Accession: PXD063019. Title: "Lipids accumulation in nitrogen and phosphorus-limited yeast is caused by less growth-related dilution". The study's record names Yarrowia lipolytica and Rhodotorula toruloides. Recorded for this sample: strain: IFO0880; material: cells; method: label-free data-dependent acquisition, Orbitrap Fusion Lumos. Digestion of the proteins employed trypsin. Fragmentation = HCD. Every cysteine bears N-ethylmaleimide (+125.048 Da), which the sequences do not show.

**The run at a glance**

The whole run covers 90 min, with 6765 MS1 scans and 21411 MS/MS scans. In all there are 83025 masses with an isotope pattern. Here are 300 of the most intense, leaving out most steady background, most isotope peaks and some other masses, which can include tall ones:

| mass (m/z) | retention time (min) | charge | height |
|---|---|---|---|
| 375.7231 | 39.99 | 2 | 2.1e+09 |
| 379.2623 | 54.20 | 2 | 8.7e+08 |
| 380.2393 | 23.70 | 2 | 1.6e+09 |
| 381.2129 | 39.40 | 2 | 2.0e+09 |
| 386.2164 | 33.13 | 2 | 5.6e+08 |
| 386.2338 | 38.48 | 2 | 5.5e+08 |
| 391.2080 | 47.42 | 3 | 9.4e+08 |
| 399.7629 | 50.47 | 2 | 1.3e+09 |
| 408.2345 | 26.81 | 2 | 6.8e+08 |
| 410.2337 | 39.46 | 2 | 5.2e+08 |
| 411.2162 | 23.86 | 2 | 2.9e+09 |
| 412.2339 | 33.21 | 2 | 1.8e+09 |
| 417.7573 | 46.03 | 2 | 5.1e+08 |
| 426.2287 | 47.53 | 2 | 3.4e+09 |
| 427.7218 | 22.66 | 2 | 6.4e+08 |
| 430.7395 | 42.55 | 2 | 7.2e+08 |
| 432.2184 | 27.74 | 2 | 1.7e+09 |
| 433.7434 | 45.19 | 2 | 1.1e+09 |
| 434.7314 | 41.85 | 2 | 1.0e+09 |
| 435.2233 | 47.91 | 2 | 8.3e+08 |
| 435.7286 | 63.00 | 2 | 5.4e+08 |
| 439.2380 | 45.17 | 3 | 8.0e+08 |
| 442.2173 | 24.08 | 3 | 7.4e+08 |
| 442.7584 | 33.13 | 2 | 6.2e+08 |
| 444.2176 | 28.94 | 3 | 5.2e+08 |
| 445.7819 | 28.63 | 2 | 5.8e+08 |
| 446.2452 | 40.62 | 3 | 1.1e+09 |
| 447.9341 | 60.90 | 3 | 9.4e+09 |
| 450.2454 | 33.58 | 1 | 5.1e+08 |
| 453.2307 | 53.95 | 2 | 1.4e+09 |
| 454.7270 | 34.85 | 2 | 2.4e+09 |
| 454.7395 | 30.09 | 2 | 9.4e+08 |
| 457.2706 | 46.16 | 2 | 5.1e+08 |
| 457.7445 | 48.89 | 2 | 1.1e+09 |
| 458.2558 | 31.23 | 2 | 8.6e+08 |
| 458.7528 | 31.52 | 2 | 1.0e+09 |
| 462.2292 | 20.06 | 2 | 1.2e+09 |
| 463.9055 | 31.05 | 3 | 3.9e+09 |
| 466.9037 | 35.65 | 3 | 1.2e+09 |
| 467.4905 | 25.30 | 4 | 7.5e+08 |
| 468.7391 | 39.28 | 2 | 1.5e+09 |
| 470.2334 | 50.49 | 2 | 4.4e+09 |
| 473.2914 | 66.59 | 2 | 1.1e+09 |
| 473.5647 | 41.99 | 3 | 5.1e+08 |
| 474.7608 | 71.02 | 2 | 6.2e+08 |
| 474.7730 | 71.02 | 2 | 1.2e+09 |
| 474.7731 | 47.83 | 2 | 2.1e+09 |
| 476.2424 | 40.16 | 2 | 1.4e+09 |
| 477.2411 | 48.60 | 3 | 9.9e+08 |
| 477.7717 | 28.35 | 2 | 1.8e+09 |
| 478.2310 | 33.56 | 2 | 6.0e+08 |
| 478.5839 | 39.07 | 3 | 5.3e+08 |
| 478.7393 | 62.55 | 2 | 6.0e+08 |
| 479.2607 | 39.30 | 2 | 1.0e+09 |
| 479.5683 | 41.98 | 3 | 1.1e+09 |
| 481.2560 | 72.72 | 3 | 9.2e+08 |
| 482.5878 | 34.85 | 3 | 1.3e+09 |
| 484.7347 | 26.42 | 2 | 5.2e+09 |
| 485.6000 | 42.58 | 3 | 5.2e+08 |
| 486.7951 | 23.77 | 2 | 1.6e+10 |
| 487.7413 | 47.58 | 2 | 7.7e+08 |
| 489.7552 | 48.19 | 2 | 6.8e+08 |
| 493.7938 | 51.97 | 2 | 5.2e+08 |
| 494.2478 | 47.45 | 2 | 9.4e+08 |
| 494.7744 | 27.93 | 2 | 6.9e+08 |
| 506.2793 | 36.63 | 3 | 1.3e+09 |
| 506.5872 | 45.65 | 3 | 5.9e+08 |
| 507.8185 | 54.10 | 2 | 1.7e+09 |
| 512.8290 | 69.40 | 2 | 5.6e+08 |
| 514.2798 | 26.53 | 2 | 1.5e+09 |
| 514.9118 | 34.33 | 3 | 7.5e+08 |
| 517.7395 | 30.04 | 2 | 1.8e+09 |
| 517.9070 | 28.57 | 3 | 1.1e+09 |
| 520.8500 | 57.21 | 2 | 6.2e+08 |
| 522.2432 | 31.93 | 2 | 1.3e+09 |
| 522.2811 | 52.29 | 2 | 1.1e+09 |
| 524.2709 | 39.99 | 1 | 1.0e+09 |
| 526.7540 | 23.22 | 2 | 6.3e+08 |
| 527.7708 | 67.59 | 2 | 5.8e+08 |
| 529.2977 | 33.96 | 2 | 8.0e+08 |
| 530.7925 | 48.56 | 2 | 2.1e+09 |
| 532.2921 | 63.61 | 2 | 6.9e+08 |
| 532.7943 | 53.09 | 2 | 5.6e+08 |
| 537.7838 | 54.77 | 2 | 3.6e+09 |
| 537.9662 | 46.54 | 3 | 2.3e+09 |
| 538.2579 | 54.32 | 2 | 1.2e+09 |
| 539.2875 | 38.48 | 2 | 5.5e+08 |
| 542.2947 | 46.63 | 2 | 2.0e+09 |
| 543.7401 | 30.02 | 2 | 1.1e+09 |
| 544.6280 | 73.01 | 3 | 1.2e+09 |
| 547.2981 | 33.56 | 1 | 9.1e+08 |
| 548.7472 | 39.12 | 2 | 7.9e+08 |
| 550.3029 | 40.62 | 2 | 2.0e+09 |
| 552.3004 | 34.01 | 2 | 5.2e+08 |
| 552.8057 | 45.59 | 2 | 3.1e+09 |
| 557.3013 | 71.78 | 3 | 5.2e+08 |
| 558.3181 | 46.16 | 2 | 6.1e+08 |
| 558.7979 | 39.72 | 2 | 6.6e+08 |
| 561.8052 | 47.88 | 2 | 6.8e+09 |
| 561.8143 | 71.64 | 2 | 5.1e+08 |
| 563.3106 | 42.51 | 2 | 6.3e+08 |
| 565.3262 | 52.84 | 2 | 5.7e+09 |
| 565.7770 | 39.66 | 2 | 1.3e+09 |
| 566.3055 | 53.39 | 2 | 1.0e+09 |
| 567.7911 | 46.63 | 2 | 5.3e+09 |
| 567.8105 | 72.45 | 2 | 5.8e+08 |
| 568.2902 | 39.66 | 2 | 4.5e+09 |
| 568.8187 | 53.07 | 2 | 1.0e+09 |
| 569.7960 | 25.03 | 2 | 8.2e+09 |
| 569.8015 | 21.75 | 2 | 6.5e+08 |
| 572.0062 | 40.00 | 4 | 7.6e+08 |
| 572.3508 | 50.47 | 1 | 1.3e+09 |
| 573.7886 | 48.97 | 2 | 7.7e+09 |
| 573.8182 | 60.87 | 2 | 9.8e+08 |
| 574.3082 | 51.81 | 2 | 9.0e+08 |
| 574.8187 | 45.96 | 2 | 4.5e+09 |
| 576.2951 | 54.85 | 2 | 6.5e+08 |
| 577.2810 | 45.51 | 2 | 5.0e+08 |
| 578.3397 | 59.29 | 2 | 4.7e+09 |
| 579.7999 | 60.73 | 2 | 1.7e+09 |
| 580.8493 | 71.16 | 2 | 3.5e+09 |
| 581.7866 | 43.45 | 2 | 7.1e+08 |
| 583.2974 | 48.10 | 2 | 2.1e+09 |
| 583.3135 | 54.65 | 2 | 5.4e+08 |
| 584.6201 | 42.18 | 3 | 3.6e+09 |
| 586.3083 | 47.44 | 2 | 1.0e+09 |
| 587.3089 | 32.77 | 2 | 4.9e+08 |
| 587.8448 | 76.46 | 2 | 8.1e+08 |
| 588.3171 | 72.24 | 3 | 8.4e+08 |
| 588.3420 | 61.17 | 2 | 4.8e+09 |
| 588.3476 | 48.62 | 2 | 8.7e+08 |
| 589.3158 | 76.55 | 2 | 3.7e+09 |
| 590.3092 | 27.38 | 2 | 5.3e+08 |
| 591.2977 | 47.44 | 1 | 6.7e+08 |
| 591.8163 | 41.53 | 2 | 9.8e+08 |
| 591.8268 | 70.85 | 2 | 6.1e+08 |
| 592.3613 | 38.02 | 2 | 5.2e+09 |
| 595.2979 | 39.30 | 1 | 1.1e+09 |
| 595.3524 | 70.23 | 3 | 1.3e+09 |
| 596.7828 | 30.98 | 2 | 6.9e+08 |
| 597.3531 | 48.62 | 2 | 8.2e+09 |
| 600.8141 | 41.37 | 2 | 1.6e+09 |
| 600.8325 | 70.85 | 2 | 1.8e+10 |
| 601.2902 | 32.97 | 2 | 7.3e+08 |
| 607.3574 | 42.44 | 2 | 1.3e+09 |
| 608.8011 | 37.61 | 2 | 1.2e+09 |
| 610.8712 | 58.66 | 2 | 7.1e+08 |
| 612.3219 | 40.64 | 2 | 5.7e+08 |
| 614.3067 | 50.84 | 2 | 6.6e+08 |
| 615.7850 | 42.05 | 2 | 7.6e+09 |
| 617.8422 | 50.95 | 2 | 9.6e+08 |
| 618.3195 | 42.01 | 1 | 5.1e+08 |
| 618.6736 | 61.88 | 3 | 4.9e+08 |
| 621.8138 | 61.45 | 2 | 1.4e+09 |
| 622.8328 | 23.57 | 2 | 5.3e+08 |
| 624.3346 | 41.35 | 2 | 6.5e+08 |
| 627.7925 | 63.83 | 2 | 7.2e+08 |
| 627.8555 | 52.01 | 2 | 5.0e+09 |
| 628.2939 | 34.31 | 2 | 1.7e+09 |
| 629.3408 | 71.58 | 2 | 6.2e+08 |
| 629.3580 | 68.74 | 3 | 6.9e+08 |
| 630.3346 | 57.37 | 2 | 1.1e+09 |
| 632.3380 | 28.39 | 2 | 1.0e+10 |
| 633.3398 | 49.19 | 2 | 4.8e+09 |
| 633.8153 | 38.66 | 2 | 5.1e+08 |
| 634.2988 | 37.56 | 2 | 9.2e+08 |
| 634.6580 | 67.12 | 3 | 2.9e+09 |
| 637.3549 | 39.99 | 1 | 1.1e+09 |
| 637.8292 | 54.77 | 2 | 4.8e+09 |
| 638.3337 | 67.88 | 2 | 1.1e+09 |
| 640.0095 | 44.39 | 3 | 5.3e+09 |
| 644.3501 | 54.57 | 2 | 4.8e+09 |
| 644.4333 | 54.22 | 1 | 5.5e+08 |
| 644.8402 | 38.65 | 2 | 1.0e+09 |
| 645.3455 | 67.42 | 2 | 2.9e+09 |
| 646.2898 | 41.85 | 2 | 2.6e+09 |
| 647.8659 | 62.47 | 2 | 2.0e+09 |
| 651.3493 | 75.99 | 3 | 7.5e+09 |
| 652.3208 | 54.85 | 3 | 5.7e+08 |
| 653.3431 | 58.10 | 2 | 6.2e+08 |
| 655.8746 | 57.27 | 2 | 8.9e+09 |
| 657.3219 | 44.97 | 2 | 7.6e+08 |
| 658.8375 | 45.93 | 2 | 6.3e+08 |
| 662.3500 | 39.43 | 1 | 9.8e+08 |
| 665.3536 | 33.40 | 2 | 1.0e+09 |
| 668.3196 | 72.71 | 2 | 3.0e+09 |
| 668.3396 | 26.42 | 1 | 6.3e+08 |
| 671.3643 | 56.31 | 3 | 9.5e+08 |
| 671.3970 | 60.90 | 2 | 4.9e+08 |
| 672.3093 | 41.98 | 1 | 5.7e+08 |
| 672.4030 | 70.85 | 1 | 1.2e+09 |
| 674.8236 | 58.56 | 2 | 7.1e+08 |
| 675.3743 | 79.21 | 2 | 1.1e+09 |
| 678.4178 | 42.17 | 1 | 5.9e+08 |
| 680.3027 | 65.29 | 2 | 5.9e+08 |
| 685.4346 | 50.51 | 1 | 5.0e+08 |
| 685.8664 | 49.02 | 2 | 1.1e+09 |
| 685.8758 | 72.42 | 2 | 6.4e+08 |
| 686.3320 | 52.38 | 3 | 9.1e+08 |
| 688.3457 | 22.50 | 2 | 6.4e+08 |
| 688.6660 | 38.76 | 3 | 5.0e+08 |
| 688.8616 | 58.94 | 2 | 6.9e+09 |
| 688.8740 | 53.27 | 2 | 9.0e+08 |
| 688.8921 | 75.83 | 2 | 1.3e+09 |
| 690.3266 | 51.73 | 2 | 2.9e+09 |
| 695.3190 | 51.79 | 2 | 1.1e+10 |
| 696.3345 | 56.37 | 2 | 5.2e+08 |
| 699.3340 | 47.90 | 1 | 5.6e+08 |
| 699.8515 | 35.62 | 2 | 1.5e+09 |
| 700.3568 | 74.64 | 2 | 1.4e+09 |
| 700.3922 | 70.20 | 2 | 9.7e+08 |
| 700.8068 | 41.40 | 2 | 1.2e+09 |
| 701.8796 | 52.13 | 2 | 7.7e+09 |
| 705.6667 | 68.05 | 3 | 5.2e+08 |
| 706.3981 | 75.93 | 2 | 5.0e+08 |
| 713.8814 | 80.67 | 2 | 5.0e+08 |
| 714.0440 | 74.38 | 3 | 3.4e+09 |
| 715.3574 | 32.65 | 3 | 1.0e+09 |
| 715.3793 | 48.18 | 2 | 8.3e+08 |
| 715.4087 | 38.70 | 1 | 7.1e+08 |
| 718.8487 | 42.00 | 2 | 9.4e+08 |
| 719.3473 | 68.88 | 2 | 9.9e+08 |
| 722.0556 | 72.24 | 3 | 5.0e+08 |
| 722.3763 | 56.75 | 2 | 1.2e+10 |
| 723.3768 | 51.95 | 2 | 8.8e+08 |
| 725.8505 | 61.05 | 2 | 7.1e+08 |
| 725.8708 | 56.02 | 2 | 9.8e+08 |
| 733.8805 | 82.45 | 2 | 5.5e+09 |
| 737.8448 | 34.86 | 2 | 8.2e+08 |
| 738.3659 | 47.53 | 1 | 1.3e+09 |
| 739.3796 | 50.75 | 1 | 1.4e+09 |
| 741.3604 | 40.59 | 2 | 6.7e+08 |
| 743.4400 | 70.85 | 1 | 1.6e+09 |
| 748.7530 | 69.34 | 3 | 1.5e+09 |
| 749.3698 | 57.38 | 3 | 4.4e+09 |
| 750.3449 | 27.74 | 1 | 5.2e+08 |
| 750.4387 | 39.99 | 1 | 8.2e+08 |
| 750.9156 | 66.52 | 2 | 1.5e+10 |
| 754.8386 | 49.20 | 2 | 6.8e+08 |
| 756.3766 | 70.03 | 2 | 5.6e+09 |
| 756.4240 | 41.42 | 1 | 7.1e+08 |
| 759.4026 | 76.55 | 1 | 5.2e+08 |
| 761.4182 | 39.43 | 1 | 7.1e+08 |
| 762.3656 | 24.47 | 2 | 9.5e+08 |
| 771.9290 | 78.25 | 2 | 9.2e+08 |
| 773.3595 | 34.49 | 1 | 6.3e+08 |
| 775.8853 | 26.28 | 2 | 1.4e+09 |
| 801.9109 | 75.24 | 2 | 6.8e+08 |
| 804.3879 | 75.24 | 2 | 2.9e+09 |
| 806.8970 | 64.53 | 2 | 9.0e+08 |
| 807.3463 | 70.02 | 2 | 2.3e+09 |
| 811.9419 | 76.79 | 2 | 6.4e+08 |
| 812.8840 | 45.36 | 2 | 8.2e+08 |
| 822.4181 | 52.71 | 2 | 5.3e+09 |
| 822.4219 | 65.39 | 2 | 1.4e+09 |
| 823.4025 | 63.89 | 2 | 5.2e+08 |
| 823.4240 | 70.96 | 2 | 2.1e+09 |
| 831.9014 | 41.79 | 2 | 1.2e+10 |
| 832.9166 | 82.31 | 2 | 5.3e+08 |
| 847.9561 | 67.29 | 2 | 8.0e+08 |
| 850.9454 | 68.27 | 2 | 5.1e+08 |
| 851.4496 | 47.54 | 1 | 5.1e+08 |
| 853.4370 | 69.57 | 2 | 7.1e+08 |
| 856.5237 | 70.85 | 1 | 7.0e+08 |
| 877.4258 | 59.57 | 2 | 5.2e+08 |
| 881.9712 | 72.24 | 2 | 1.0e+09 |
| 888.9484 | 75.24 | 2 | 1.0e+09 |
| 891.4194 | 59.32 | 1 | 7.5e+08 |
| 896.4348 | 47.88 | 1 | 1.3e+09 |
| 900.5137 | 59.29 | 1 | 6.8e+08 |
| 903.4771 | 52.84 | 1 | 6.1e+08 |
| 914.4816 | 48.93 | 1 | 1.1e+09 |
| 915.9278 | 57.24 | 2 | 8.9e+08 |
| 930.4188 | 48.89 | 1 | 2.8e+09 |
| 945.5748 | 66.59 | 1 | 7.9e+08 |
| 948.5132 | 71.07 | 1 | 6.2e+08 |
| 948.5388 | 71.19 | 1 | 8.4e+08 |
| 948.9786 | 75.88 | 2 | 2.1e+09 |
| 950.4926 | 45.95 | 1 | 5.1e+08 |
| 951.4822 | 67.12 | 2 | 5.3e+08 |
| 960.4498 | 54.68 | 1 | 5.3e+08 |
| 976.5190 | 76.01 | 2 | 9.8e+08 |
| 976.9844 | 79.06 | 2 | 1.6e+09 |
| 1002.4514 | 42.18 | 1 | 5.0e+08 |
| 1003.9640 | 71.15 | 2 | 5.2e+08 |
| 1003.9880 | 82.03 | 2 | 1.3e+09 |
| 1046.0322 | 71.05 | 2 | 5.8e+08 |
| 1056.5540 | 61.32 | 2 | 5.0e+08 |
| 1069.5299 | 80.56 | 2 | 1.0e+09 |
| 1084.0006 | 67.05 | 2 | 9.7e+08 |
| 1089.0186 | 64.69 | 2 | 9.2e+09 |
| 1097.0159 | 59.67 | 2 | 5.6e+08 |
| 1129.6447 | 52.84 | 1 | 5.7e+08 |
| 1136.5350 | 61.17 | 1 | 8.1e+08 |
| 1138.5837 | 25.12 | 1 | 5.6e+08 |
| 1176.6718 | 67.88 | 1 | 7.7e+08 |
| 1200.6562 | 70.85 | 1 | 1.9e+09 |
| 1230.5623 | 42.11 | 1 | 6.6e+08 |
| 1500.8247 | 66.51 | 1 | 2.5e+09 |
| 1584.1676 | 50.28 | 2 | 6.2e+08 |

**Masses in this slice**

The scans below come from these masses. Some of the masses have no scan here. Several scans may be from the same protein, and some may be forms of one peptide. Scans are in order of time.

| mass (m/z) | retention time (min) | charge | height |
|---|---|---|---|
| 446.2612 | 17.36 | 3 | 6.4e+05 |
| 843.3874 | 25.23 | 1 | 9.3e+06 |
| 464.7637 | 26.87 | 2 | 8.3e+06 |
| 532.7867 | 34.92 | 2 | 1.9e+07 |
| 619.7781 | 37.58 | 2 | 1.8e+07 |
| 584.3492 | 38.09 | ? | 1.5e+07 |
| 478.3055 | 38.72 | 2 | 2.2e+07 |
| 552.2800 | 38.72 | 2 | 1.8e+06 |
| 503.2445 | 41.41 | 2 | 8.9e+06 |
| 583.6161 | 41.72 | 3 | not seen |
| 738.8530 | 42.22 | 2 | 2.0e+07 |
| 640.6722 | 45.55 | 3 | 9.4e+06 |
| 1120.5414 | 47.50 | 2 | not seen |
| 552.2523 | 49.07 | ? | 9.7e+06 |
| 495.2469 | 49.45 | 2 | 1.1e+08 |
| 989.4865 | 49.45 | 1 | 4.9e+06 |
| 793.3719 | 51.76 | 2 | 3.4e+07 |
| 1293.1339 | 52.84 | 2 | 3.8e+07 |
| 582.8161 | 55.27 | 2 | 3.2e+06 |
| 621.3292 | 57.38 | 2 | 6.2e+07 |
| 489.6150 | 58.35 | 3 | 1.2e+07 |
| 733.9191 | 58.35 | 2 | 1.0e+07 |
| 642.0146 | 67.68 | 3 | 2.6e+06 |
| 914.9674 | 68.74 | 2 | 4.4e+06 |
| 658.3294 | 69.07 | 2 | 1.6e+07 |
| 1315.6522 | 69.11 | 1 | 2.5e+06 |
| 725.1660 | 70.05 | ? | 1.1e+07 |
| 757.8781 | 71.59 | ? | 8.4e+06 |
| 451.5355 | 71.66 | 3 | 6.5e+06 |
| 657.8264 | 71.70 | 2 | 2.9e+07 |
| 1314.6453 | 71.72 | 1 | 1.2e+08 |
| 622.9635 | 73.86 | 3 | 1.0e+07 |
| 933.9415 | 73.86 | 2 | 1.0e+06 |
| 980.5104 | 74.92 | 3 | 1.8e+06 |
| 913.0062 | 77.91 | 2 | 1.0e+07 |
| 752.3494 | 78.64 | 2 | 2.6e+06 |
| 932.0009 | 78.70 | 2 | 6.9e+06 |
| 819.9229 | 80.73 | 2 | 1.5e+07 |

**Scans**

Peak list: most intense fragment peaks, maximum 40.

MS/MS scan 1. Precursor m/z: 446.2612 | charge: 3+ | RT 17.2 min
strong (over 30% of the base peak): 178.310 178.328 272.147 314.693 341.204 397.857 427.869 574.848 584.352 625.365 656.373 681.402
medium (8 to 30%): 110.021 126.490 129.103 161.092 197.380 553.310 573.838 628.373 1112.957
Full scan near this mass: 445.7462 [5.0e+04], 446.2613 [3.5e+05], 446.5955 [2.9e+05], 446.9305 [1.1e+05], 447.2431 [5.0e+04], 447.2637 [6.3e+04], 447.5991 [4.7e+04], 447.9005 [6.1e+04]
What each peak is: {"y5": 584.352, "y6 +P": 681.402, "y6^2+": 341.204, "y10^2+": 574.848, "y11^2+ +T": 625.365, "b5^2+": 272.147, "b6 +I": 656.373, "y1-H2O": 129.103, "a2": 161.092, "a6": 628.373}
Match: STTRPIPPRPSK
Chance of being right: 90%
Lower-ranked matches: none

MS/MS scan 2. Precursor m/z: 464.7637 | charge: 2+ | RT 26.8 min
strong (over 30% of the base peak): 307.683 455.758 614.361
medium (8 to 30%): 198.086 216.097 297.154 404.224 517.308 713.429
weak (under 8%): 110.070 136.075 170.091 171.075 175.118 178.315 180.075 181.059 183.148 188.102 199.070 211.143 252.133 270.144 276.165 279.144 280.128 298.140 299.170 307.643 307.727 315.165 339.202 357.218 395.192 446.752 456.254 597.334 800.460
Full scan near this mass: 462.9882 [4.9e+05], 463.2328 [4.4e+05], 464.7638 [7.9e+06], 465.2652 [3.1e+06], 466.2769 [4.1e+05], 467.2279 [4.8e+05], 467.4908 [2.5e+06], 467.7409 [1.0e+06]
What each peak is: {"y1 +R": 175.118, "y2 +T": 276.165, "y3 +Q": 404.224, "y4 +L": 517.308, "y5 +P": 614.361, "y5^2+": 307.683, "y6 +V": 713.429, "y6^2+": 357.218, "y7 +S": 800.460, "b2 +QS": 216.097, "b3 +V": 315.165, "y5-NH3": 597.334, "y5-NH3^2+": 299.170, "b2-H2O": 198.086, "b2-NH3": 199.070, "b3-H2O": 297.154, "b3-NH3": 298.140, "b4-NH3": 395.192, "a2": 188.102, "prec-H2O^2+": 455.758, "prec-NH3^2+": 456.254, "PL-CO internal": 183.148, "PL internal": 211.143, "PLQ internal": 339.202}
Match: QSVPLQTR
Chance of being right: 99%
Lower-ranked matches: none

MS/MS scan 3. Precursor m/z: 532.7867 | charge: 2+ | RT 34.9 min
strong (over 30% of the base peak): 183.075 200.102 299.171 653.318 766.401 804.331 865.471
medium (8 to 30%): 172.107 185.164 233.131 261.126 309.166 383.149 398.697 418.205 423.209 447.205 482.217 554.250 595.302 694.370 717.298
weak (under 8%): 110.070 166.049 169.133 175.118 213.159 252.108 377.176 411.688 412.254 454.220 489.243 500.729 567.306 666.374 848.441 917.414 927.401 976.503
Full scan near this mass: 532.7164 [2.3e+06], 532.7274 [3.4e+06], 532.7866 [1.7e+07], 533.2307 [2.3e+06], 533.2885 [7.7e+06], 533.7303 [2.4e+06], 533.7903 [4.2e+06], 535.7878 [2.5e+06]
What each peak is: none made
Match: unassigned

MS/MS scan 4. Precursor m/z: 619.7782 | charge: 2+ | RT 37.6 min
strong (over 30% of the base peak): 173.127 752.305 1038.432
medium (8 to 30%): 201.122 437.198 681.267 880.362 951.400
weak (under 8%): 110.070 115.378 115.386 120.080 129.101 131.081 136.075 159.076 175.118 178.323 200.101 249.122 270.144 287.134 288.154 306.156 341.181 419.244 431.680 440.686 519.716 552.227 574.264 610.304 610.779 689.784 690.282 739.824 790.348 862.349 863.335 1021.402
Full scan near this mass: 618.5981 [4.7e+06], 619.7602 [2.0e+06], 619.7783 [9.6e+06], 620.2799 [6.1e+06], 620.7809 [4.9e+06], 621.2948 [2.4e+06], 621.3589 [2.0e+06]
What each peak is: {"y1 +R": 175.118, "y2 +M": 306.156, "y3 +M": 437.198, "y4 +D": 552.227, "y5 +E": 681.267, "y6 +A": 752.305, "y7 +Q": 880.362, "y7^2+": 440.686, "y8 +A": 951.400, "y9 +S": 1038.432, "y9^2+": 519.716, "b2 +TV": 201.122, "b3 +S": 288.154, "y7-H2O": 862.349, "y7-NH3": 863.335, "y7-H2O^2+": 431.680, "y9-NH3": 1021.402, "b3-H2O": 270.144, "b4-H2O": 341.181, "a2": 173.127, "SA-CO internal": 131.081, "SA internal": 159.076, "AQ internal": 200.101, "SAQ internal": 287.134}
Match: TVSAQAEDMMR
Chance of being right: 99%
Lower-ranked matches: none

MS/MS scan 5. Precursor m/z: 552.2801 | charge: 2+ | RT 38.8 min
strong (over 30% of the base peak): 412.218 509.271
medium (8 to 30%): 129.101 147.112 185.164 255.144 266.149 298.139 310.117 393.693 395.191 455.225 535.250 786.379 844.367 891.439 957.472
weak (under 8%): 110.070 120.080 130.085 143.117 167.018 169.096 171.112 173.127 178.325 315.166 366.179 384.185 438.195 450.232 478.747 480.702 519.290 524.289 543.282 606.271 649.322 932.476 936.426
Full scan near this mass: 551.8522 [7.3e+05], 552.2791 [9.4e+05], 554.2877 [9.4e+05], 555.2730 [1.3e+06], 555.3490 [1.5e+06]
What each peak is: none made
Match: no reliable match

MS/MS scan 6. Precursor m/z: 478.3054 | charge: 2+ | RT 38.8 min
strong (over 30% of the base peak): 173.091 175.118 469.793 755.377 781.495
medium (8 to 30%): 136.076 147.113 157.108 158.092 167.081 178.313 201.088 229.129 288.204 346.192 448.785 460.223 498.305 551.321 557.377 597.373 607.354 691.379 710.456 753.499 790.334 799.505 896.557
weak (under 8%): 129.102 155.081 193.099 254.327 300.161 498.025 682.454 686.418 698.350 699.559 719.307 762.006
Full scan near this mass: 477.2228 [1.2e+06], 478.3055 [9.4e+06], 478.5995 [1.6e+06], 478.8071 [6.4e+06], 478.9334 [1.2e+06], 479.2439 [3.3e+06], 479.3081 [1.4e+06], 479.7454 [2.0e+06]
What each peak is: {"y1 +R": 175.118, "y5": 557.377, "y6 +E": 686.418, "y7 +I": 799.505, "b4": 498.305, "b5 +V": 597.373, "b6 +L": 710.456, "b7 +A": 781.495, "y1-H2O": 157.108, "y1-NH3": 158.092, "y2-NH3": 229.129, "a7": 753.499, "prec-NH3^2+": 469.793}
Match: RIEVVLAR
Chance of being right: 98%
Lower-ranked matches: none

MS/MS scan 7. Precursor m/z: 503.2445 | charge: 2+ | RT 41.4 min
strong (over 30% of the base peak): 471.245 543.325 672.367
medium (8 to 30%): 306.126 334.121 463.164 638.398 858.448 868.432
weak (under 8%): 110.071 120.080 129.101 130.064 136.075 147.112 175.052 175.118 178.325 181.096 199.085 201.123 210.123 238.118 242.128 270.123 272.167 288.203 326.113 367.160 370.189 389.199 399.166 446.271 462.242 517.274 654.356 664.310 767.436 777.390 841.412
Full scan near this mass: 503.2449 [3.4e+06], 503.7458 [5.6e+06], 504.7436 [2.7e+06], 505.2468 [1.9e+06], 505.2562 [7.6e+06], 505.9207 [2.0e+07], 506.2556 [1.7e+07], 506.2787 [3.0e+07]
What each peak is: {"y1 +R": 175.118, "y2 +I": 288.203, "y4 +SA": 446.271, "y5 +P": 543.325, "y5^2+": 272.167, "y6 +E": 672.367, "y7 +W": 858.448, "b2 +M[Oxidation]W": 334.121, "b3 +E": 463.164, "y6-H2O": 654.356, "y7-NH3": 841.412, "b2-CH4SO": 270.123, "b3-CH4SO": 399.166, "a2": 306.126, "prec-CH4SO^2+": 471.245}
Match: M[Oxidation]WEPSAIR
Chance of being right: 99%
Lower-ranked matches: none

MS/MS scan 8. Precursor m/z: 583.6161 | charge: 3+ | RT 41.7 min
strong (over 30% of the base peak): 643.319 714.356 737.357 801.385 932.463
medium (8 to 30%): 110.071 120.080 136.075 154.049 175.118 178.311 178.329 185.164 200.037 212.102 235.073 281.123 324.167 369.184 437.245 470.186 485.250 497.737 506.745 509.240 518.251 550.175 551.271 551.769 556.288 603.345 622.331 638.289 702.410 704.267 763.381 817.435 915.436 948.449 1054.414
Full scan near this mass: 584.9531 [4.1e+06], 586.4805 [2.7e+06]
What each peak is: {"y1 +R": 175.118, "y3 +FY": 485.250, "y4 +A": 556.288, "y5 +S": 643.319, "y6 +A": 714.356, "y7 +S": 801.385, "y8 +N": 915.436, "y9^2+ +P": 506.745, "b3 +VSH": 324.167, "b4 +L": 437.245, "b6 +NA": 622.331, "b7 +D": 737.357, "b7^2+": 369.184, "b9 +PN": 948.449, "b10^2+ +S": 518.251, "y9-H2O^2+": 497.737, "b10-H2O^2+": 509.240, "PN internal": 212.102, "Imm-H": 110.071, "Imm-F": 120.080, "Imm-Y": 136.075}
Match: VSHLNADPNSASAFYR
Chance of being right: 99%
Lower-ranked matches: none

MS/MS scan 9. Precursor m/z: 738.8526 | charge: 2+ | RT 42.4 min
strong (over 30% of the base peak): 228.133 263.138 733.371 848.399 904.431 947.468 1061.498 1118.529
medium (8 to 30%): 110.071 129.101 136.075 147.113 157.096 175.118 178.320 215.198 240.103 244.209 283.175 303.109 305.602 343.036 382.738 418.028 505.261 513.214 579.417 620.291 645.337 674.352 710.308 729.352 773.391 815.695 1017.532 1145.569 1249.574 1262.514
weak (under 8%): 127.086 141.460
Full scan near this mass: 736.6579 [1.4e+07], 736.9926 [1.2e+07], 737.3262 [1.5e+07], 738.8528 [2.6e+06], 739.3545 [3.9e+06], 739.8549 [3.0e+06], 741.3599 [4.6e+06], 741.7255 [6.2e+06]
What each peak is: {"y1 +K": 147.113, "y4 +TQE": 505.261, "y5 +D": 620.291, "y6 +I": 733.371, "y7 +D": 848.399, "y8 +V": 947.468, "y9 +N": 1061.498, "y10 +G": 1118.529, "y11 +M": 1249.574, "b2 +VG": 157.096, "b3 +A": 228.133, "b6-NH3": 513.214, "a2": 129.101}
Match: VGAMGNVDIDTQEK
Chance of being right: 99%
Lower-ranked matches: none

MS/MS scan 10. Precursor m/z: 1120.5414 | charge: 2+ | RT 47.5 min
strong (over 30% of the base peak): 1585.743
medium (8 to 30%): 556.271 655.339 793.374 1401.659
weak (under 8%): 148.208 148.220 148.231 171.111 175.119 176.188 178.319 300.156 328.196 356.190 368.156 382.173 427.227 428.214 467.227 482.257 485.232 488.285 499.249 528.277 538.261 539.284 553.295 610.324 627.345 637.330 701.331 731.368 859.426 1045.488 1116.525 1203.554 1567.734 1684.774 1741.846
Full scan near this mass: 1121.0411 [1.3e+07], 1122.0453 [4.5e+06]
What each peak is: {"y1 +R": 175.119, "y4 +ALE": 488.285, "y7 +GGE": 731.368, "y9 +GA": 859.426, "y11 +GE": 1045.488, "y12 +A": 1116.525, "y13 +S": 1203.554, "y15 +PT": 1401.659, "y15^2+": 701.331, "y17 +PS": 1585.743, "y17^2+": 793.374, "y19 +GV": 1741.846, "b2 +AV": 171.111, "b3 +E": 300.156, "b5 +AG": 428.214, "b6 +A": 499.249, "b7 +G": 556.271, "b8 +V": 655.339, "y17-H2O": 1567.734, "b7-H2O": 538.261, "b8-H2O": 637.330, "a7": 528.277, "a8": 627.345}
Match: AVEAGAGVPSPTSAGEGAGGEALER
Chance of being right: 99%
Lower-ranked matches: none

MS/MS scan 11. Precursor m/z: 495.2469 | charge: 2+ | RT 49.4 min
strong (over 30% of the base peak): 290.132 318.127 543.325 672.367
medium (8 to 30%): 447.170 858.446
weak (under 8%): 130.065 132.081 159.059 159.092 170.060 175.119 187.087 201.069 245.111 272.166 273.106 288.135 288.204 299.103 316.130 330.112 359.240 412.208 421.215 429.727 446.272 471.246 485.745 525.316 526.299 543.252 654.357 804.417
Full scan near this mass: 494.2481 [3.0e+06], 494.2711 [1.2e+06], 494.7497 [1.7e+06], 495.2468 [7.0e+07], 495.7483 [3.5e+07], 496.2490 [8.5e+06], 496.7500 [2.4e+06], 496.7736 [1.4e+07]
Relative to scan 7, the neutral mass is about 16.00 Da lighter. The peaks in common include scan 7's y1, y2, y4, y5, y5^2+, y6 and y7. Shifted by that mass: that scan's b2 to 318.127, b3 to 447.170.
What each peak is: {"y1 +R": 175.119, "y2 +I": 288.204, "y3 +A": 359.240, "y4 +S": 446.272, "y5 +P": 543.325, "y5^2+": 272.166, "y6 +E": 672.367, "y7 +W": 858.446, "y7^2+": 429.727, "b2 +MW": 318.127, "b3 +E": 447.170, "y5-H2O": 525.316, "y5-NH3": 526.299, "y6-H2O": 654.357, "y7-NH3^2+": 421.215, "a2": 290.132, "WE-CO internal": 288.135, "WE internal": 316.130, "Imm-W": 159.092}
Match: MWEPSAIR
Chance of being right: 99%
Lower-ranked matches: none

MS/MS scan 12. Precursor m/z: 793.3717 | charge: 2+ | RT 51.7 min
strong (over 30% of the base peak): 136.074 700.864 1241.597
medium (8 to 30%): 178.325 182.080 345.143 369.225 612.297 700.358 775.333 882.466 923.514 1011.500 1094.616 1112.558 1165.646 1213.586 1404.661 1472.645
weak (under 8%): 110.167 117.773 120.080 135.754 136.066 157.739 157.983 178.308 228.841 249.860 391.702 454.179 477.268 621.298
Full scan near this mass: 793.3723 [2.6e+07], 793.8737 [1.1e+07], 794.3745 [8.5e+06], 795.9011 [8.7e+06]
What each peak is: {"y1 +Y": 182.080, "y2 +Y": 345.143, "y12": 1472.645, "b8": 882.466, "b9 +E": 1011.500, "b10 +T": 1112.558, "b11 +E": 1241.597, "b11^2+": 621.298, "b12 +Y": 1404.661, "b11-H2O^2+": 612.297, "Imm-Y": 136.074}
Match: IGTDERPLETEYY
Chance of being right: 99%
Lower-ranked matches: none

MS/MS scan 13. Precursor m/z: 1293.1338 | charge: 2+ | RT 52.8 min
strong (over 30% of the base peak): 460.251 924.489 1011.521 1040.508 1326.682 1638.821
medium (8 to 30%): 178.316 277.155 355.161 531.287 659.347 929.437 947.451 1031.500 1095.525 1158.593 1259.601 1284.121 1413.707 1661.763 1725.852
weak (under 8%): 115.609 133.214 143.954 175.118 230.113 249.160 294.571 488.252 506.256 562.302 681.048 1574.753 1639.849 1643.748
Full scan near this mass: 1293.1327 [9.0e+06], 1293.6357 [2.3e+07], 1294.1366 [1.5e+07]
What each peak is: {"y1 +R": 175.118, "y4 +PTS": 460.251, "y5 +A": 531.287, "y7 +GA": 659.347, "y10 +PPA": 924.489, "y11 +S": 1011.521, "y12 +F": 1158.593, "y14 +PA": 1326.682, "y15 +S": 1413.707, "y17 +PQ": 1638.821, "y18 +S": 1725.852, "y21^2+ +PEQ": 1040.508, "b2 +LY": 277.155, "b4 +TQ": 506.256, "b8": 947.451, "b11 +PQS": 1259.601, "b14 +PAF": 1574.753, "b15 +S": 1661.763, "y21-H2O^2+": 1031.500, "y22-H2O^2+": 1095.525, "b4-H2O": 488.252, "b8-H2O": 929.437, "b15-H2O": 1643.748, "a2": 249.160, "prec-H2O^2+": 1284.121, "TQ internal": 230.113, "QPE internal": 355.161}
Match: LYTQPEQSPQSPAFSPPAGAAPTSR
Chance of being right: 99%
Lower-ranked matches: none

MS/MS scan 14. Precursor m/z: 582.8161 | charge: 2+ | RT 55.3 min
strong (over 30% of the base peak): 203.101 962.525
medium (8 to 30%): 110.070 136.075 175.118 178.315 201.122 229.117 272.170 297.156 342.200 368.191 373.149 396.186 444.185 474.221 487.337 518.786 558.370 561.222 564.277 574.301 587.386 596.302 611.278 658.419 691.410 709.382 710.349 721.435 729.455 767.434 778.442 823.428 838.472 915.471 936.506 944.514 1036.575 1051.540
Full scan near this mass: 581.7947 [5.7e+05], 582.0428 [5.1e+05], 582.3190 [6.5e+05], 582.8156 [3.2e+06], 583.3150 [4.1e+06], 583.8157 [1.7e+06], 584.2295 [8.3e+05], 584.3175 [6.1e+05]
What each peak is: {"y2 +PS": 203.101, "y5 +SPS": 474.221, "y6 +H": 611.278, "y7 +V": 710.349, "y8 +L": 823.428, "y9 +I": 936.506, "y10 +D": 1051.540, "b2 +ID": 229.117, "b3 +I": 342.200, "b6 +LVH": 691.410, "b7 +S": 778.442, "b9 +PS": 962.525, "b9-H2O": 944.514, "a2": 201.122, "prec-NH3^2+": 574.301, "Imm-H": 110.070}
Match: IDILVHSPSPS
Chance of being right: 99%
Lower-ranked matches: none

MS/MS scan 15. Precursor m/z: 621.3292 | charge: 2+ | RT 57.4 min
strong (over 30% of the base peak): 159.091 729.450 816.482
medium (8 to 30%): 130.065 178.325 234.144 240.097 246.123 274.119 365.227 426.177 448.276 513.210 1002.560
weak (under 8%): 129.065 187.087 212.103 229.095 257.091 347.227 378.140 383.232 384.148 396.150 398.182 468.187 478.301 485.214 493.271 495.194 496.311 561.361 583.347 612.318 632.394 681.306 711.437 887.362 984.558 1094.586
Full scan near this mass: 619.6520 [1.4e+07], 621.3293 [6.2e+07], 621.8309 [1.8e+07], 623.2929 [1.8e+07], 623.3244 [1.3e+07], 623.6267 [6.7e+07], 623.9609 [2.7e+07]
What each peak is: none made
Match: unknown

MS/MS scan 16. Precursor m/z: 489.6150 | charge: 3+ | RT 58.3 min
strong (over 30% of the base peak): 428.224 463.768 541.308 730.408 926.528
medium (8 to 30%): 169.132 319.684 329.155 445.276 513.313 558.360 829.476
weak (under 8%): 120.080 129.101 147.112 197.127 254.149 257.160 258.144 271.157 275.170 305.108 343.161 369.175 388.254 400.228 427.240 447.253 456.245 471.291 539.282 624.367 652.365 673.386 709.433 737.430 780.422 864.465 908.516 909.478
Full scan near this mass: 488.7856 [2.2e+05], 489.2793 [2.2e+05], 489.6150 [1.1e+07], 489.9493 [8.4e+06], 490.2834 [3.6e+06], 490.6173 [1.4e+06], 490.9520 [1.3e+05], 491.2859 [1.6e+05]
What each peak is: {"y1 +K": 147.112, "y2 +Q": 275.170, "y3 +I": 388.254, "y4 +G": 445.276, "y5 +L": 558.360, "y6 +D": 673.386, "y7 +G": 730.408, "y8 +V": 829.476, "y9 +P": 926.528, "y9^2+": 463.768, "b3 +RGD": 329.155, "b4 +V": 428.224, "b5 +L": 541.308, "b5^2+": 271.157, "b6^2+ +P": 319.684, "b7 +V": 737.430, "b9 +GD": 909.478, "y1-H2O": 129.101, "y2-H2O": 257.160, "y2-NH3": 258.144, "y9-H2O": 908.516, "a4": 400.228, "a5": 513.313, "a7": 709.433, "PV-CO internal": 169.132, "PV internal": 197.127, "PVG internal": 254.149, "GDLG internal": 343.161, "PVGD internal": 369.175, "PVGDLG internal": 539.282}
Match: RGDVLPVGDLGIQK
Chance of being right: 99%
Lower-ranked matches: none

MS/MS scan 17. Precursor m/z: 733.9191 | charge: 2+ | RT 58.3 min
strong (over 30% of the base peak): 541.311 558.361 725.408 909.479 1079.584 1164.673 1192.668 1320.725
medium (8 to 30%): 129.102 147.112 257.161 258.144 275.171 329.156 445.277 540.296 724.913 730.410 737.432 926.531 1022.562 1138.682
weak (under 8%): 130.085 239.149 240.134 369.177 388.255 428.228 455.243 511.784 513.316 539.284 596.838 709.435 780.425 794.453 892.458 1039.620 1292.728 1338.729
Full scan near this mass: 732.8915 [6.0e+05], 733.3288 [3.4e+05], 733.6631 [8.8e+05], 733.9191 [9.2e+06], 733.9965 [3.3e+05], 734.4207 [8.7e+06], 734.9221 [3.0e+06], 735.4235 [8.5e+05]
Same neutral mass as scan 16, in a different charge state and at about the same time. Recurring here: that scan's b9, y1, y2, y3, y4, y5, y7 and y9.
What each peak is: {"y1 +K": 147.112, "y2 +Q": 275.171, "y3 +I": 388.255, "y4 +G": 445.277, "y5 +L": 558.361, "y7 +GD": 730.410, "y9 +PV": 926.531, "y10 +L": 1039.620, "y11 +V": 1138.682, "b3 +RGD": 329.156, "b4 +V": 428.228, "b5 +L": 541.311, "b7 +PV": 737.432, "b8 +G": 794.453, "b9 +D": 909.479, "b9^2+": 455.243, "b10 +L": 1022.562, "b10^2+": 511.784, "b11 +G": 1079.584, "b11^2+": 540.296, "b12 +I": 1192.668, "b12^2+": 596.838, "b13 +Q": 1320.725, "y1-H2O": 129.102, "y1-NH3": 130.085, "y2-H2O": 257.161, "y2-NH3": 258.144, "y13-H2O": 1292.728, "b9-NH3": 892.458, "a5": 513.316, "a7": 709.435, "a12": 1164.673, "prec-H2O^2+": 724.913, "prec-NH3^2+": 725.408, "PVGD internal": 369.177, "PVGDLG internal": 539.284}
Match: RGDVLPVGDLGIQK
Chance of being right: 99%
Lower-ranked matches: none

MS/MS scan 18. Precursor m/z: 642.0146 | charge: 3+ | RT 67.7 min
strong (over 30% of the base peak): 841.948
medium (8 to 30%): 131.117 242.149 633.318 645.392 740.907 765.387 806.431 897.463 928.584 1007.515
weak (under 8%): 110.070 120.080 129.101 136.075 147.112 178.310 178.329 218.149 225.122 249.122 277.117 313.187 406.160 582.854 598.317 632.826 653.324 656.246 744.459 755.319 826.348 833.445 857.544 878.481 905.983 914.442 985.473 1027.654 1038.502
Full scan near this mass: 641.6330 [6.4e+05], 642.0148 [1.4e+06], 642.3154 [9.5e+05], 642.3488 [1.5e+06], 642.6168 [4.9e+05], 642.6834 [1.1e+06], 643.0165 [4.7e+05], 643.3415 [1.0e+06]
What each peak is: {"y1 +K": 147.112, "y2 +A": 218.149, "y6": 645.392, "y7 +V": 744.459, "y8 +L": 857.544, "y9 +A": 928.584, "y10 +V": 1027.654, "y11^2+ +H": 582.854, "y14^2+ +DNS": 740.907, "y15^2+ +M": 806.431, "y16^2+ +A": 841.948, "y17^2+ +Q": 905.983, "b2 +LQ": 242.149, "b3 +A": 313.187, "y1-H2O": 129.101, "y16-NH3^2+": 833.445, "y17-NH3^2+": 897.463, "b2-NH3": 225.122, "Imm-H": 110.070}
Match: LQAMDNSHVALVSLNLAK
Chance of being right: 99%
Lower-ranked matches: none

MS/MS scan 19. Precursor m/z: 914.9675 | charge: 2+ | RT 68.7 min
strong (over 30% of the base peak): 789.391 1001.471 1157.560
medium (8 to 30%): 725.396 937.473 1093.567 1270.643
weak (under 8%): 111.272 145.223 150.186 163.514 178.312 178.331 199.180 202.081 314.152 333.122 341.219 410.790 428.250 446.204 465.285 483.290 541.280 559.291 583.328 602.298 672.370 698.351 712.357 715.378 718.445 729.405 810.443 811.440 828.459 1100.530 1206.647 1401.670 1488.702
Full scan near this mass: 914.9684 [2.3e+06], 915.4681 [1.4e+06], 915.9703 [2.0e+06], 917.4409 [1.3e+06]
What each peak is: {"y7": 789.391, "y9 +PD": 1001.471, "y10 +V": 1100.530, "y11 +G": 1157.560, "y12 +I": 1270.643, "y13 +M": 1401.670, "y14 +S": 1488.702, "b3 +LLN": 341.219, "b4 +S": 428.250, "b5 +M": 559.291, "b6 +I": 672.370, "b7 +G": 729.405, "b8 +V": 828.459, "y7-CH4SO": 725.396, "y9-CH4SO": 937.473, "y11-CH4SO": 1093.567, "y12-CH4SO": 1206.647, "b5-H2O": 541.280, "b7-NH3": 712.357, "b8-H2O": 810.443, "b8-NH3": 811.440, "a2": 199.180, "NS internal": 202.081, "NSM internal": 333.122, "LNSM internal": 446.204}
Match: LLNSMIGVPDPTM[Oxidation]TPAR
Chance of being right: 90%
Lower-ranked matches: none

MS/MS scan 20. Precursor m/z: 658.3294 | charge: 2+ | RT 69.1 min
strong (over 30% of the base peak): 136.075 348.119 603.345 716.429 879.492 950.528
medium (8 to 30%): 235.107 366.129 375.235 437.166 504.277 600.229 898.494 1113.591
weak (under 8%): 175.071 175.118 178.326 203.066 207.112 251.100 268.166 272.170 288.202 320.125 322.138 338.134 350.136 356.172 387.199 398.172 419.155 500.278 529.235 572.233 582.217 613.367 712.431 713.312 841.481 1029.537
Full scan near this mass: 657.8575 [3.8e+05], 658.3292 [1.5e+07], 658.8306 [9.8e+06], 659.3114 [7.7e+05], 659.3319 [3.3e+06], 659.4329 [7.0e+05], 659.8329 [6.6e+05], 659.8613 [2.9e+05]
What each peak is: {"y1 +R": 175.118, "y2 +I": 288.202, "y3 +S": 375.235, "y4 +E": 504.277, "y5 +V": 603.345, "y6 +L": 716.429, "y7 +Y": 879.492, "y8 +A": 950.528, "y9 +Y": 1113.591, "b2 +DS": 203.066, "b3 +Y": 366.129, "b4 +A": 437.166, "b5 +Y": 600.229, "b6 +L": 713.312, "b3-H2O": 348.119, "b4-H2O": 419.155, "b5-H2O": 582.217, "a2": 175.071, "a3": 338.134, "a5": 572.233, "YA-CO internal": 207.112, "YA internal": 235.107, "SY internal": 251.100, "SYA internal": 322.138, "YAY internal": 398.172, "Imm-Y": 136.075}
Match: DSYAYLVESIR
Chance of being right: 99%
Lower-ranked matches: none

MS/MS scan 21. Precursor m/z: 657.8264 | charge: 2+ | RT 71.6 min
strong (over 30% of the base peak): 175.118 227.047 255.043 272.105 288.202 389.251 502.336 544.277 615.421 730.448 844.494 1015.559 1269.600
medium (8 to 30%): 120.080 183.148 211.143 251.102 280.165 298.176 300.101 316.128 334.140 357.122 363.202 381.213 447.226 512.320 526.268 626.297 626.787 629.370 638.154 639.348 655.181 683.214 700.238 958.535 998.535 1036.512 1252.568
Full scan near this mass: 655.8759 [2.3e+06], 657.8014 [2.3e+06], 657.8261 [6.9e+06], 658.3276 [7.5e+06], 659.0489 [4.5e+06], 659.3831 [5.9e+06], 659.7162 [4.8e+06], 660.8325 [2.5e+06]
What each peak is: {"y1 +R": 175.118, "y2 +L": 288.202, "y3 +T": 389.251, "y4 +L": 502.336, "y5 +I": 615.421, "y6 +D": 730.448, "y7 +N": 844.494, "y8 +N": 958.535, "y9 +G": 1015.559, "b2 +CA": 300.101, "b3 +G": 357.122, "b6 +NND": 700.238, "y9-NH3": 998.535, "b6-NH3": 683.214, "a2": 272.105}
Match: CAGNNDILTLR
Chance of being right: 99%
Lower-ranked matches: none

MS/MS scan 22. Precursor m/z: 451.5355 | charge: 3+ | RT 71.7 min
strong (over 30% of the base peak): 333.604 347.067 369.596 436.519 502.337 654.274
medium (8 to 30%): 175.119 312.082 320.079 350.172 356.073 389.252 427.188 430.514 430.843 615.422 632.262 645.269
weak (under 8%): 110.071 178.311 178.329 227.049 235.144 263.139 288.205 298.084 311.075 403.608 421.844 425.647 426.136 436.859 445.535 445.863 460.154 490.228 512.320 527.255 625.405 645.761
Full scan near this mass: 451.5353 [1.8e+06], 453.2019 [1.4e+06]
Compared with scan 21, the neutral mass is about 37.95 Da heavier. Recurring here: scan 21's y1, y2, y3, y4 and y5.
What each peak is: {"y1 +R": 175.119, "y2 +L": 288.205, "y3 +T": 389.252, "y4 +L": 502.337, "y5 +I": 615.422, "y9^2+": 527.255, "y8-NH3^2+": 490.228, "prec-H2O^3+": 445.535, "prec-NH3^3+": 445.863}
Match: CAGNNDILTLR, carrying a calcium ion in place of two protons (+37.947 Da) at an undetermined site
Chance of being right: 90%
Lower-ranked matches: none

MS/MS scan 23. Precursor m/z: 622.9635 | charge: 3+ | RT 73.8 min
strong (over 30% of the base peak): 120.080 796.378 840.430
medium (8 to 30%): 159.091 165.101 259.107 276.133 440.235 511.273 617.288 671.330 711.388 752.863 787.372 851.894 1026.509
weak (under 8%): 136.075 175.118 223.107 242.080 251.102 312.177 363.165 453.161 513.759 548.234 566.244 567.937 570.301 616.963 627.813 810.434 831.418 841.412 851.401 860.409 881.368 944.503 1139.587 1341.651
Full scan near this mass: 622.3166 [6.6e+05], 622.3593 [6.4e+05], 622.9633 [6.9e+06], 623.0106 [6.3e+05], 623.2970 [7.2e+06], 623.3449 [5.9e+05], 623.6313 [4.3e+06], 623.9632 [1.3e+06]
What each peak is: {"y1 +R": 175.118, "y2 +H": 312.177, "y3 +Q": 440.235, "y4 +A": 511.273, "y6 +SI": 711.388, "y7 +E": 840.430, "y8 +W": 1026.509, "y8^2+": 513.759, "y9 +L": 1139.587, "y9^2+": 570.301, "y10^2+ +D": 627.813, "y11 +S": 1341.651, "y11^2+": 671.330, "y12^2+ +Y": 752.863, "y13^2+ +S": 796.378, "y14^2+ +Q": 860.409, "b2 +FQ": 276.133, "b3 +S": 363.165, "y13-H2O^2+": 787.372, "y14-H2O^2+": 851.401, "y14-NH3^2+": 851.894, "b2-NH3": 259.107, "prec-H2O^3+": 616.963, "prec-NH3^3+": 617.288, "SY-CO internal": 223.107, "SY internal": 251.102, "SYSD internal": 453.161, "Imm-F": 120.080, "Imm-Y": 136.075, "Imm-W": 159.091}
Match: FQSYSDLWESIAQHR
Chance of being right: 99%
Lower-ranked matches: none

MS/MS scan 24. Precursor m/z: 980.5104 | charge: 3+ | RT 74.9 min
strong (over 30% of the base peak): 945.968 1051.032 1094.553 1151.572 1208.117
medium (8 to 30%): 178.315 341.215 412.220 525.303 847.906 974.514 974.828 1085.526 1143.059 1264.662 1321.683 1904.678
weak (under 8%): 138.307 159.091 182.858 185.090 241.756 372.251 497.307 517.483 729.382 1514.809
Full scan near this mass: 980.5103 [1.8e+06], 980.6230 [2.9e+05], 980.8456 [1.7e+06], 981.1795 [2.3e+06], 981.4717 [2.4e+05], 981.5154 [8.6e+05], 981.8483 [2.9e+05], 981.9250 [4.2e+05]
What each peak is: none made
Match: unassigned

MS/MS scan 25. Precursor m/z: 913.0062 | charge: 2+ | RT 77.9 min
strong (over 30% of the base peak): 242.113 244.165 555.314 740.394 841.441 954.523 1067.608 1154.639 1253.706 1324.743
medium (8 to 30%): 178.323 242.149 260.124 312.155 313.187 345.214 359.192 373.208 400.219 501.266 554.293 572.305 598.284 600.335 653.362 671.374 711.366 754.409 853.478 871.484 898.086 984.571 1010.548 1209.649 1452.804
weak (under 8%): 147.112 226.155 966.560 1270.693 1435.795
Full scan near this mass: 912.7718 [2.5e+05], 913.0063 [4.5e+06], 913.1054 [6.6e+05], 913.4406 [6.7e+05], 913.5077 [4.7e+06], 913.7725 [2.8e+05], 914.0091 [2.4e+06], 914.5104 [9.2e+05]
What each peak is: {"y1 +K": 147.112, "y2 +P": 244.165, "y3 +D": 359.192, "y5 +PV": 555.314, "y7 +GQ": 740.394, "y8 +T": 841.441, "y9 +L": 954.523, "y10 +L": 1067.608, "y11 +S": 1154.639, "y12 +V": 1253.706, "y13 +A": 1324.743, "y14 +Q": 1452.804, "b3 +TSA": 260.124, "b4 +I": 373.208, "b5 +Q": 501.266, "b6 +A": 572.305, "b7 +V": 671.374, "b9 +SL": 871.484, "b10 +L": 984.571, "b13 +TGQ": 1270.693, "y2-H2O": 226.155, "b3-H2O": 242.113, "b6-H2O": 554.293, "b7-H2O": 653.362, "b9-H2O": 853.478, "b10-H2O": 966.560, "a4": 345.214, "IQ internal": 242.149, "PVD internal": 312.155, "AIQ internal": 313.187, "SAIQ internal": 400.219}
Match: TSAIQAVSLLTGQPVDPK
Chance of being right: 99%
Lower-ranked matches: none

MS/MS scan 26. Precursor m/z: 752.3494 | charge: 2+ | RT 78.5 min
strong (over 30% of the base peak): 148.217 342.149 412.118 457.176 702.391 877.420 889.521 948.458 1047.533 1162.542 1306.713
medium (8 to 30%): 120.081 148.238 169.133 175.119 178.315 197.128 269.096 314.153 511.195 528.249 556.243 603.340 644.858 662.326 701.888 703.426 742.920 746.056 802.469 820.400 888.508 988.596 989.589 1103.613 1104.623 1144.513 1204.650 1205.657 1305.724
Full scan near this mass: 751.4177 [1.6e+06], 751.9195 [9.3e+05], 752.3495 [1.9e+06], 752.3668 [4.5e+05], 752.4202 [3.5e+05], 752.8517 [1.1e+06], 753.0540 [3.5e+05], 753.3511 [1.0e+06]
What each peak is: {"y1 +R": 175.119, "y6": 662.326, "y8 +GT": 820.400, "y9 +G": 877.420, "y10 +A": 948.458, "y11 +V": 1047.533, "y12 +D": 1162.542, "b2 +CL": 342.149, "b3 +D": 457.176, "b4 +V": 556.243, "a2": 314.153, "a4": 528.249}
Match: CLDVAGGTGDIAMR
Chance of being right: 99%
Lower-ranked matches: none

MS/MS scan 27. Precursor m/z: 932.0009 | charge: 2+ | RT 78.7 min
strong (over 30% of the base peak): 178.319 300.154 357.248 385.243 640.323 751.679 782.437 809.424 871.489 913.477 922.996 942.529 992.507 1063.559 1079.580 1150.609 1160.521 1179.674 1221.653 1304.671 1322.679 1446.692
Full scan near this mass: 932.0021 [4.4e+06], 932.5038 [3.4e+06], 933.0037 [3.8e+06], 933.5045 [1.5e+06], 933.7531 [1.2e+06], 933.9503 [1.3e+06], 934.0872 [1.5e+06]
What each peak is: none made
Match: no confident match

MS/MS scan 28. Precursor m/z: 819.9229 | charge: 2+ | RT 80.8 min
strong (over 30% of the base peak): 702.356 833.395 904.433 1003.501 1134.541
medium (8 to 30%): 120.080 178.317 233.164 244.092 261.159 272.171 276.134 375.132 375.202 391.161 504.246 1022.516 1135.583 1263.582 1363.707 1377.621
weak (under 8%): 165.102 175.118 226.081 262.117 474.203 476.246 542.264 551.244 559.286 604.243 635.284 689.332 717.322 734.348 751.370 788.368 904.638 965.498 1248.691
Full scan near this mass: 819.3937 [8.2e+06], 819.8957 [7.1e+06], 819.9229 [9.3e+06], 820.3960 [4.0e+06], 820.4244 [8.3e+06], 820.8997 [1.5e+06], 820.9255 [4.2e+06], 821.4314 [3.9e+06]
What each peak is: {"y5": 551.244, "y7 +SL": 751.370, "y9 +TI": 965.498, "y10 +G": 1022.516, "y11 +I": 1135.583, "y12 +I": 1248.691, "y13 +D": 1363.707, "b2 +FQ": 276.134, "b3 +D": 391.161, "b4 +I": 504.246, "y7-NH3": 734.348, "Imm-F": 120.080}
Match: FQDIIGTISLGSEMK
Chance of being right: 99%
Lower-ranked matches: none

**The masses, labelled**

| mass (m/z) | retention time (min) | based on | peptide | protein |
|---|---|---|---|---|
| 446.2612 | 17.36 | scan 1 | STTRPIPPRPSK | GAR domain-containing protein (A0A2S9ZXL4) |
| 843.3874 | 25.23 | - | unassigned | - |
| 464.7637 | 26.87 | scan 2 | QSVPLQTR | RHTO0S07e03070g1_1 (A0A061B724) |
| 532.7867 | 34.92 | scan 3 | unassigned | - |
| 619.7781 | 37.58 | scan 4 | TVSAQAEDMMR | GAR domain-containing protein (A0A2S9ZXL4) |
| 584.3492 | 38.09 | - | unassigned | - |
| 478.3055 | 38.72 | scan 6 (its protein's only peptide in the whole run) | RIEVVLAR | a variant or close relative of BY PROTMAP: gi|342319356|gb|EGU11305.1| polyketide synthase [Rhodotorula glutinis ATCC 204091] (A0A0K3C4A0) (rests on one peptide) |
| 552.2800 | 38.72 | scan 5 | unassigned | - |
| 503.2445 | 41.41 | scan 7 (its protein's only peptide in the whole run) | M[Oxidation]WEPSAIR | BY PROTMAP: gi|472587131|gb|EMS24630.1| kynurenine/2-aminoadipate aminotransferase [Rhodosporidium toruloides NP11] gi|647394683|emb|CDR35916.1| RHTO0S01e10088g1_1 [Rhodosporidium toruloides] (A0A0K3CA58) (rests on one peptide) |
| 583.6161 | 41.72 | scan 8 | VSHLNADPNSASAFYR | RHTO0S07e03070g1_1 (A0A061B724) |
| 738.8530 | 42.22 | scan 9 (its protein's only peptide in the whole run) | VGAMGNVDIDTQEK | BY PROTMAP: gi|472585087|gb|EMS22653.1| aminoglycoside phosphotransferase [Rhodosporidium toruloides NP11] gi|647403409|emb|CDR49537.1| RHTO0S27e01772g1_1 [Rhodosporidium toruloides] (A0A0K3CFH3) (rests on one peptide) |
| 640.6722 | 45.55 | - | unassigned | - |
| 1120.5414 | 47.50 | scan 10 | AVEAGAGVPSPTSAGEGAGGEALER | Uncharacterized protein (A0A0K3CF81) |
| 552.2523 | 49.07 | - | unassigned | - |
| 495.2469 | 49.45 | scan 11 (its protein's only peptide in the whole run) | MWEPSAIR | BY PROTMAP: gi|472587131|gb|EMS24630.1| kynurenine/2-aminoadipate aminotransferase [Rhodosporidium toruloides NP11] gi|647394683|emb|CDR35916.1| RHTO0S01e10088g1_1 [Rhodosporidium toruloides] (A0A0K3CA58) (rests on one peptide) |
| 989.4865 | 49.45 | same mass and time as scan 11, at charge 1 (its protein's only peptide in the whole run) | MWEPSAIR | BY PROTMAP: gi|472587131|gb|EMS24630.1| kynurenine/2-aminoadipate aminotransferase [Rhodosporidium toruloides NP11] gi|647394683|emb|CDR35916.1| RHTO0S01e10088g1_1 [Rhodosporidium toruloides] (A0A0K3CA58) (rests on one peptide) |
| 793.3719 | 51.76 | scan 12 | IGTDERPLETEYY | RHTO0S24e01024g1_1 (A0A061BGW9) |
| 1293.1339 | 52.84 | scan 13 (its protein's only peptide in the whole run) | LYTQPEQSPQSPAFSPPAGAAPTSR | Proteophosphoglycan ppg4 (A0A0K3CLH3) (rests on one peptide) |
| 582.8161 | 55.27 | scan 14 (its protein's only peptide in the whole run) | IDILVHSPSPS | RHTO0S04e00188g1_1 (A0A061AN85) (rests on one peptide) |
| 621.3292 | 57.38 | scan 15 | unassigned | - |
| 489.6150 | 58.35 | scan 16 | RGDVLPVGDLGIQK | BY PROTMAP: gi|472584031|gb|EMS21647.1| DNA-3-methyladenine glycosylase II [Rhodosporidium toruloides NP11] gi|647400328|emb|CDR45711.1| RHTO0S11e03554g1_1 [Rhodosporidium toruloides] (A0A0K3CB16) |
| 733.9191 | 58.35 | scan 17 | RGDVLPVGDLGIQK | BY PROTMAP: gi|472584031|gb|EMS21647.1| DNA-3-methyladenine glycosylase II [Rhodosporidium toruloides NP11] gi|647400328|emb|CDR45711.1| RHTO0S11e03554g1_1 [Rhodosporidium toruloides] (A0A0K3CB16) |
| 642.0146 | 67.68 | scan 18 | LQAMDNSHVALVSLNLAK | DNA sliding clamp PCNA (A0A2T0A2Z8) |
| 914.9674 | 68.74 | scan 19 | LLNSMIGVPDPTM[Oxidation]TPAR | Uncharacterized protein (A0A0K3CF81) |
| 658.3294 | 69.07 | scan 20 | DSYAYLVESIR | 2-methoxy-6-polyprenyl-1,4-benzoquinol methylase, mitochondrial (A0A0K3CNQ2) |
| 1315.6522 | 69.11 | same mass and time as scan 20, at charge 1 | DSYAYLVESIR | 2-methoxy-6-polyprenyl-1,4-benzoquinol methylase, mitochondrial (A0A0K3CNQ2) |
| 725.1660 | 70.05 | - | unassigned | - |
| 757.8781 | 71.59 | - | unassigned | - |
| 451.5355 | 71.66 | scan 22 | CAGNNDILTLR with a calcium ion in place of two protons (+37.947 Da); the site is not settled | DNA sliding clamp PCNA (A0A2T0A2Z8) |
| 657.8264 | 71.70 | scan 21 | CAGNNDILTLR | DNA sliding clamp PCNA (A0A2T0A2Z8) |
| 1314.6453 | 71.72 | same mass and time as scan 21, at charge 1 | CAGNNDILTLR | DNA sliding clamp PCNA (A0A2T0A2Z8) |
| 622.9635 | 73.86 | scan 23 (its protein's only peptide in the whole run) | FQSYSDLWESIAQHR | Ribonuclease H2 subunit B (A0A0K3CBX7) (rests on one peptide) |
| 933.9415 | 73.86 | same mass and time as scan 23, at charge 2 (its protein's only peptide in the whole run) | FQSYSDLWESIAQHR | Ribonuclease H2 subunit B (A0A0K3CBX7) (rests on one peptide) |
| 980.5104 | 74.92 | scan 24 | unassigned | - |
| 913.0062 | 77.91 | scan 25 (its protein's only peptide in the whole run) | TSAIQAVSLLTGQPVDPK | BY PROTMAP: gi|342321613|gb|EGU13546.1| Cys/Met metabolism pyridoxal-phosphate-dependent enzyme [Rhodotorula glutinis ATCC 204091] (A0A0K3CIT8) (rests on one peptide) |
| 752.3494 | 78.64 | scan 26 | CLDVAGGTGDIAMR | 2-methoxy-6-polyprenyl-1,4-benzoquinol methylase, mitochondrial (A0A0K3CNQ2) |
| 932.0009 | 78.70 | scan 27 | unassigned | - |
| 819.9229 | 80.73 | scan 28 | FQDIIGTISLGSEMK | RHTO0S24e01024g1_1 (A0A061BGW9) |

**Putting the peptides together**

- Scans 1 and 4: 2 peptides of GAR domain-containing protein (AAT19DRAFT_11241, A0A2S9ZXL4). These scans cover residues 277-287 and 479-490 of its 863 residues.
- Scans 2 and 8: 2 peptides of RHTO0S07e03070g1_1 (FGENESH: predicted gene_7.72, A0A061B724). These scans cover residues 18-25 and 167-182 of its 379 residues.
- Scans 10 and 19: 2 peptides of Uncharacterized protein (FGENESH: predicted gene_8.75, A0A0K3CF81). These scans cover residues 284-308 and 1030-1046 of its 1235 residues.
- Scans 12 and 28: 2 peptides of RHTO0S24e01024g1_1 (RHTO0S_24e01024g, A0A061BGW9). These scans cover residues 85-97 and 188-202 of its 489 residues.
- Scans 18, 21 and 22: 2 peptides of DNA sliding clamp PCNA (AAT19DRAFT_16318, A0A2T0A2Z8). These scans cover residues 37-54 and 81-91 of its 390 residues.
- Scans 20 and 26: 2 peptides of 2-methoxy-6-polyprenyl-1,4-benzoquinol methylase, mitochondrial (FGENESH: predicted gene_12.131, A0A0K3CNQ2). These scans cover residues 130-143 and 274-284 of its 325 residues.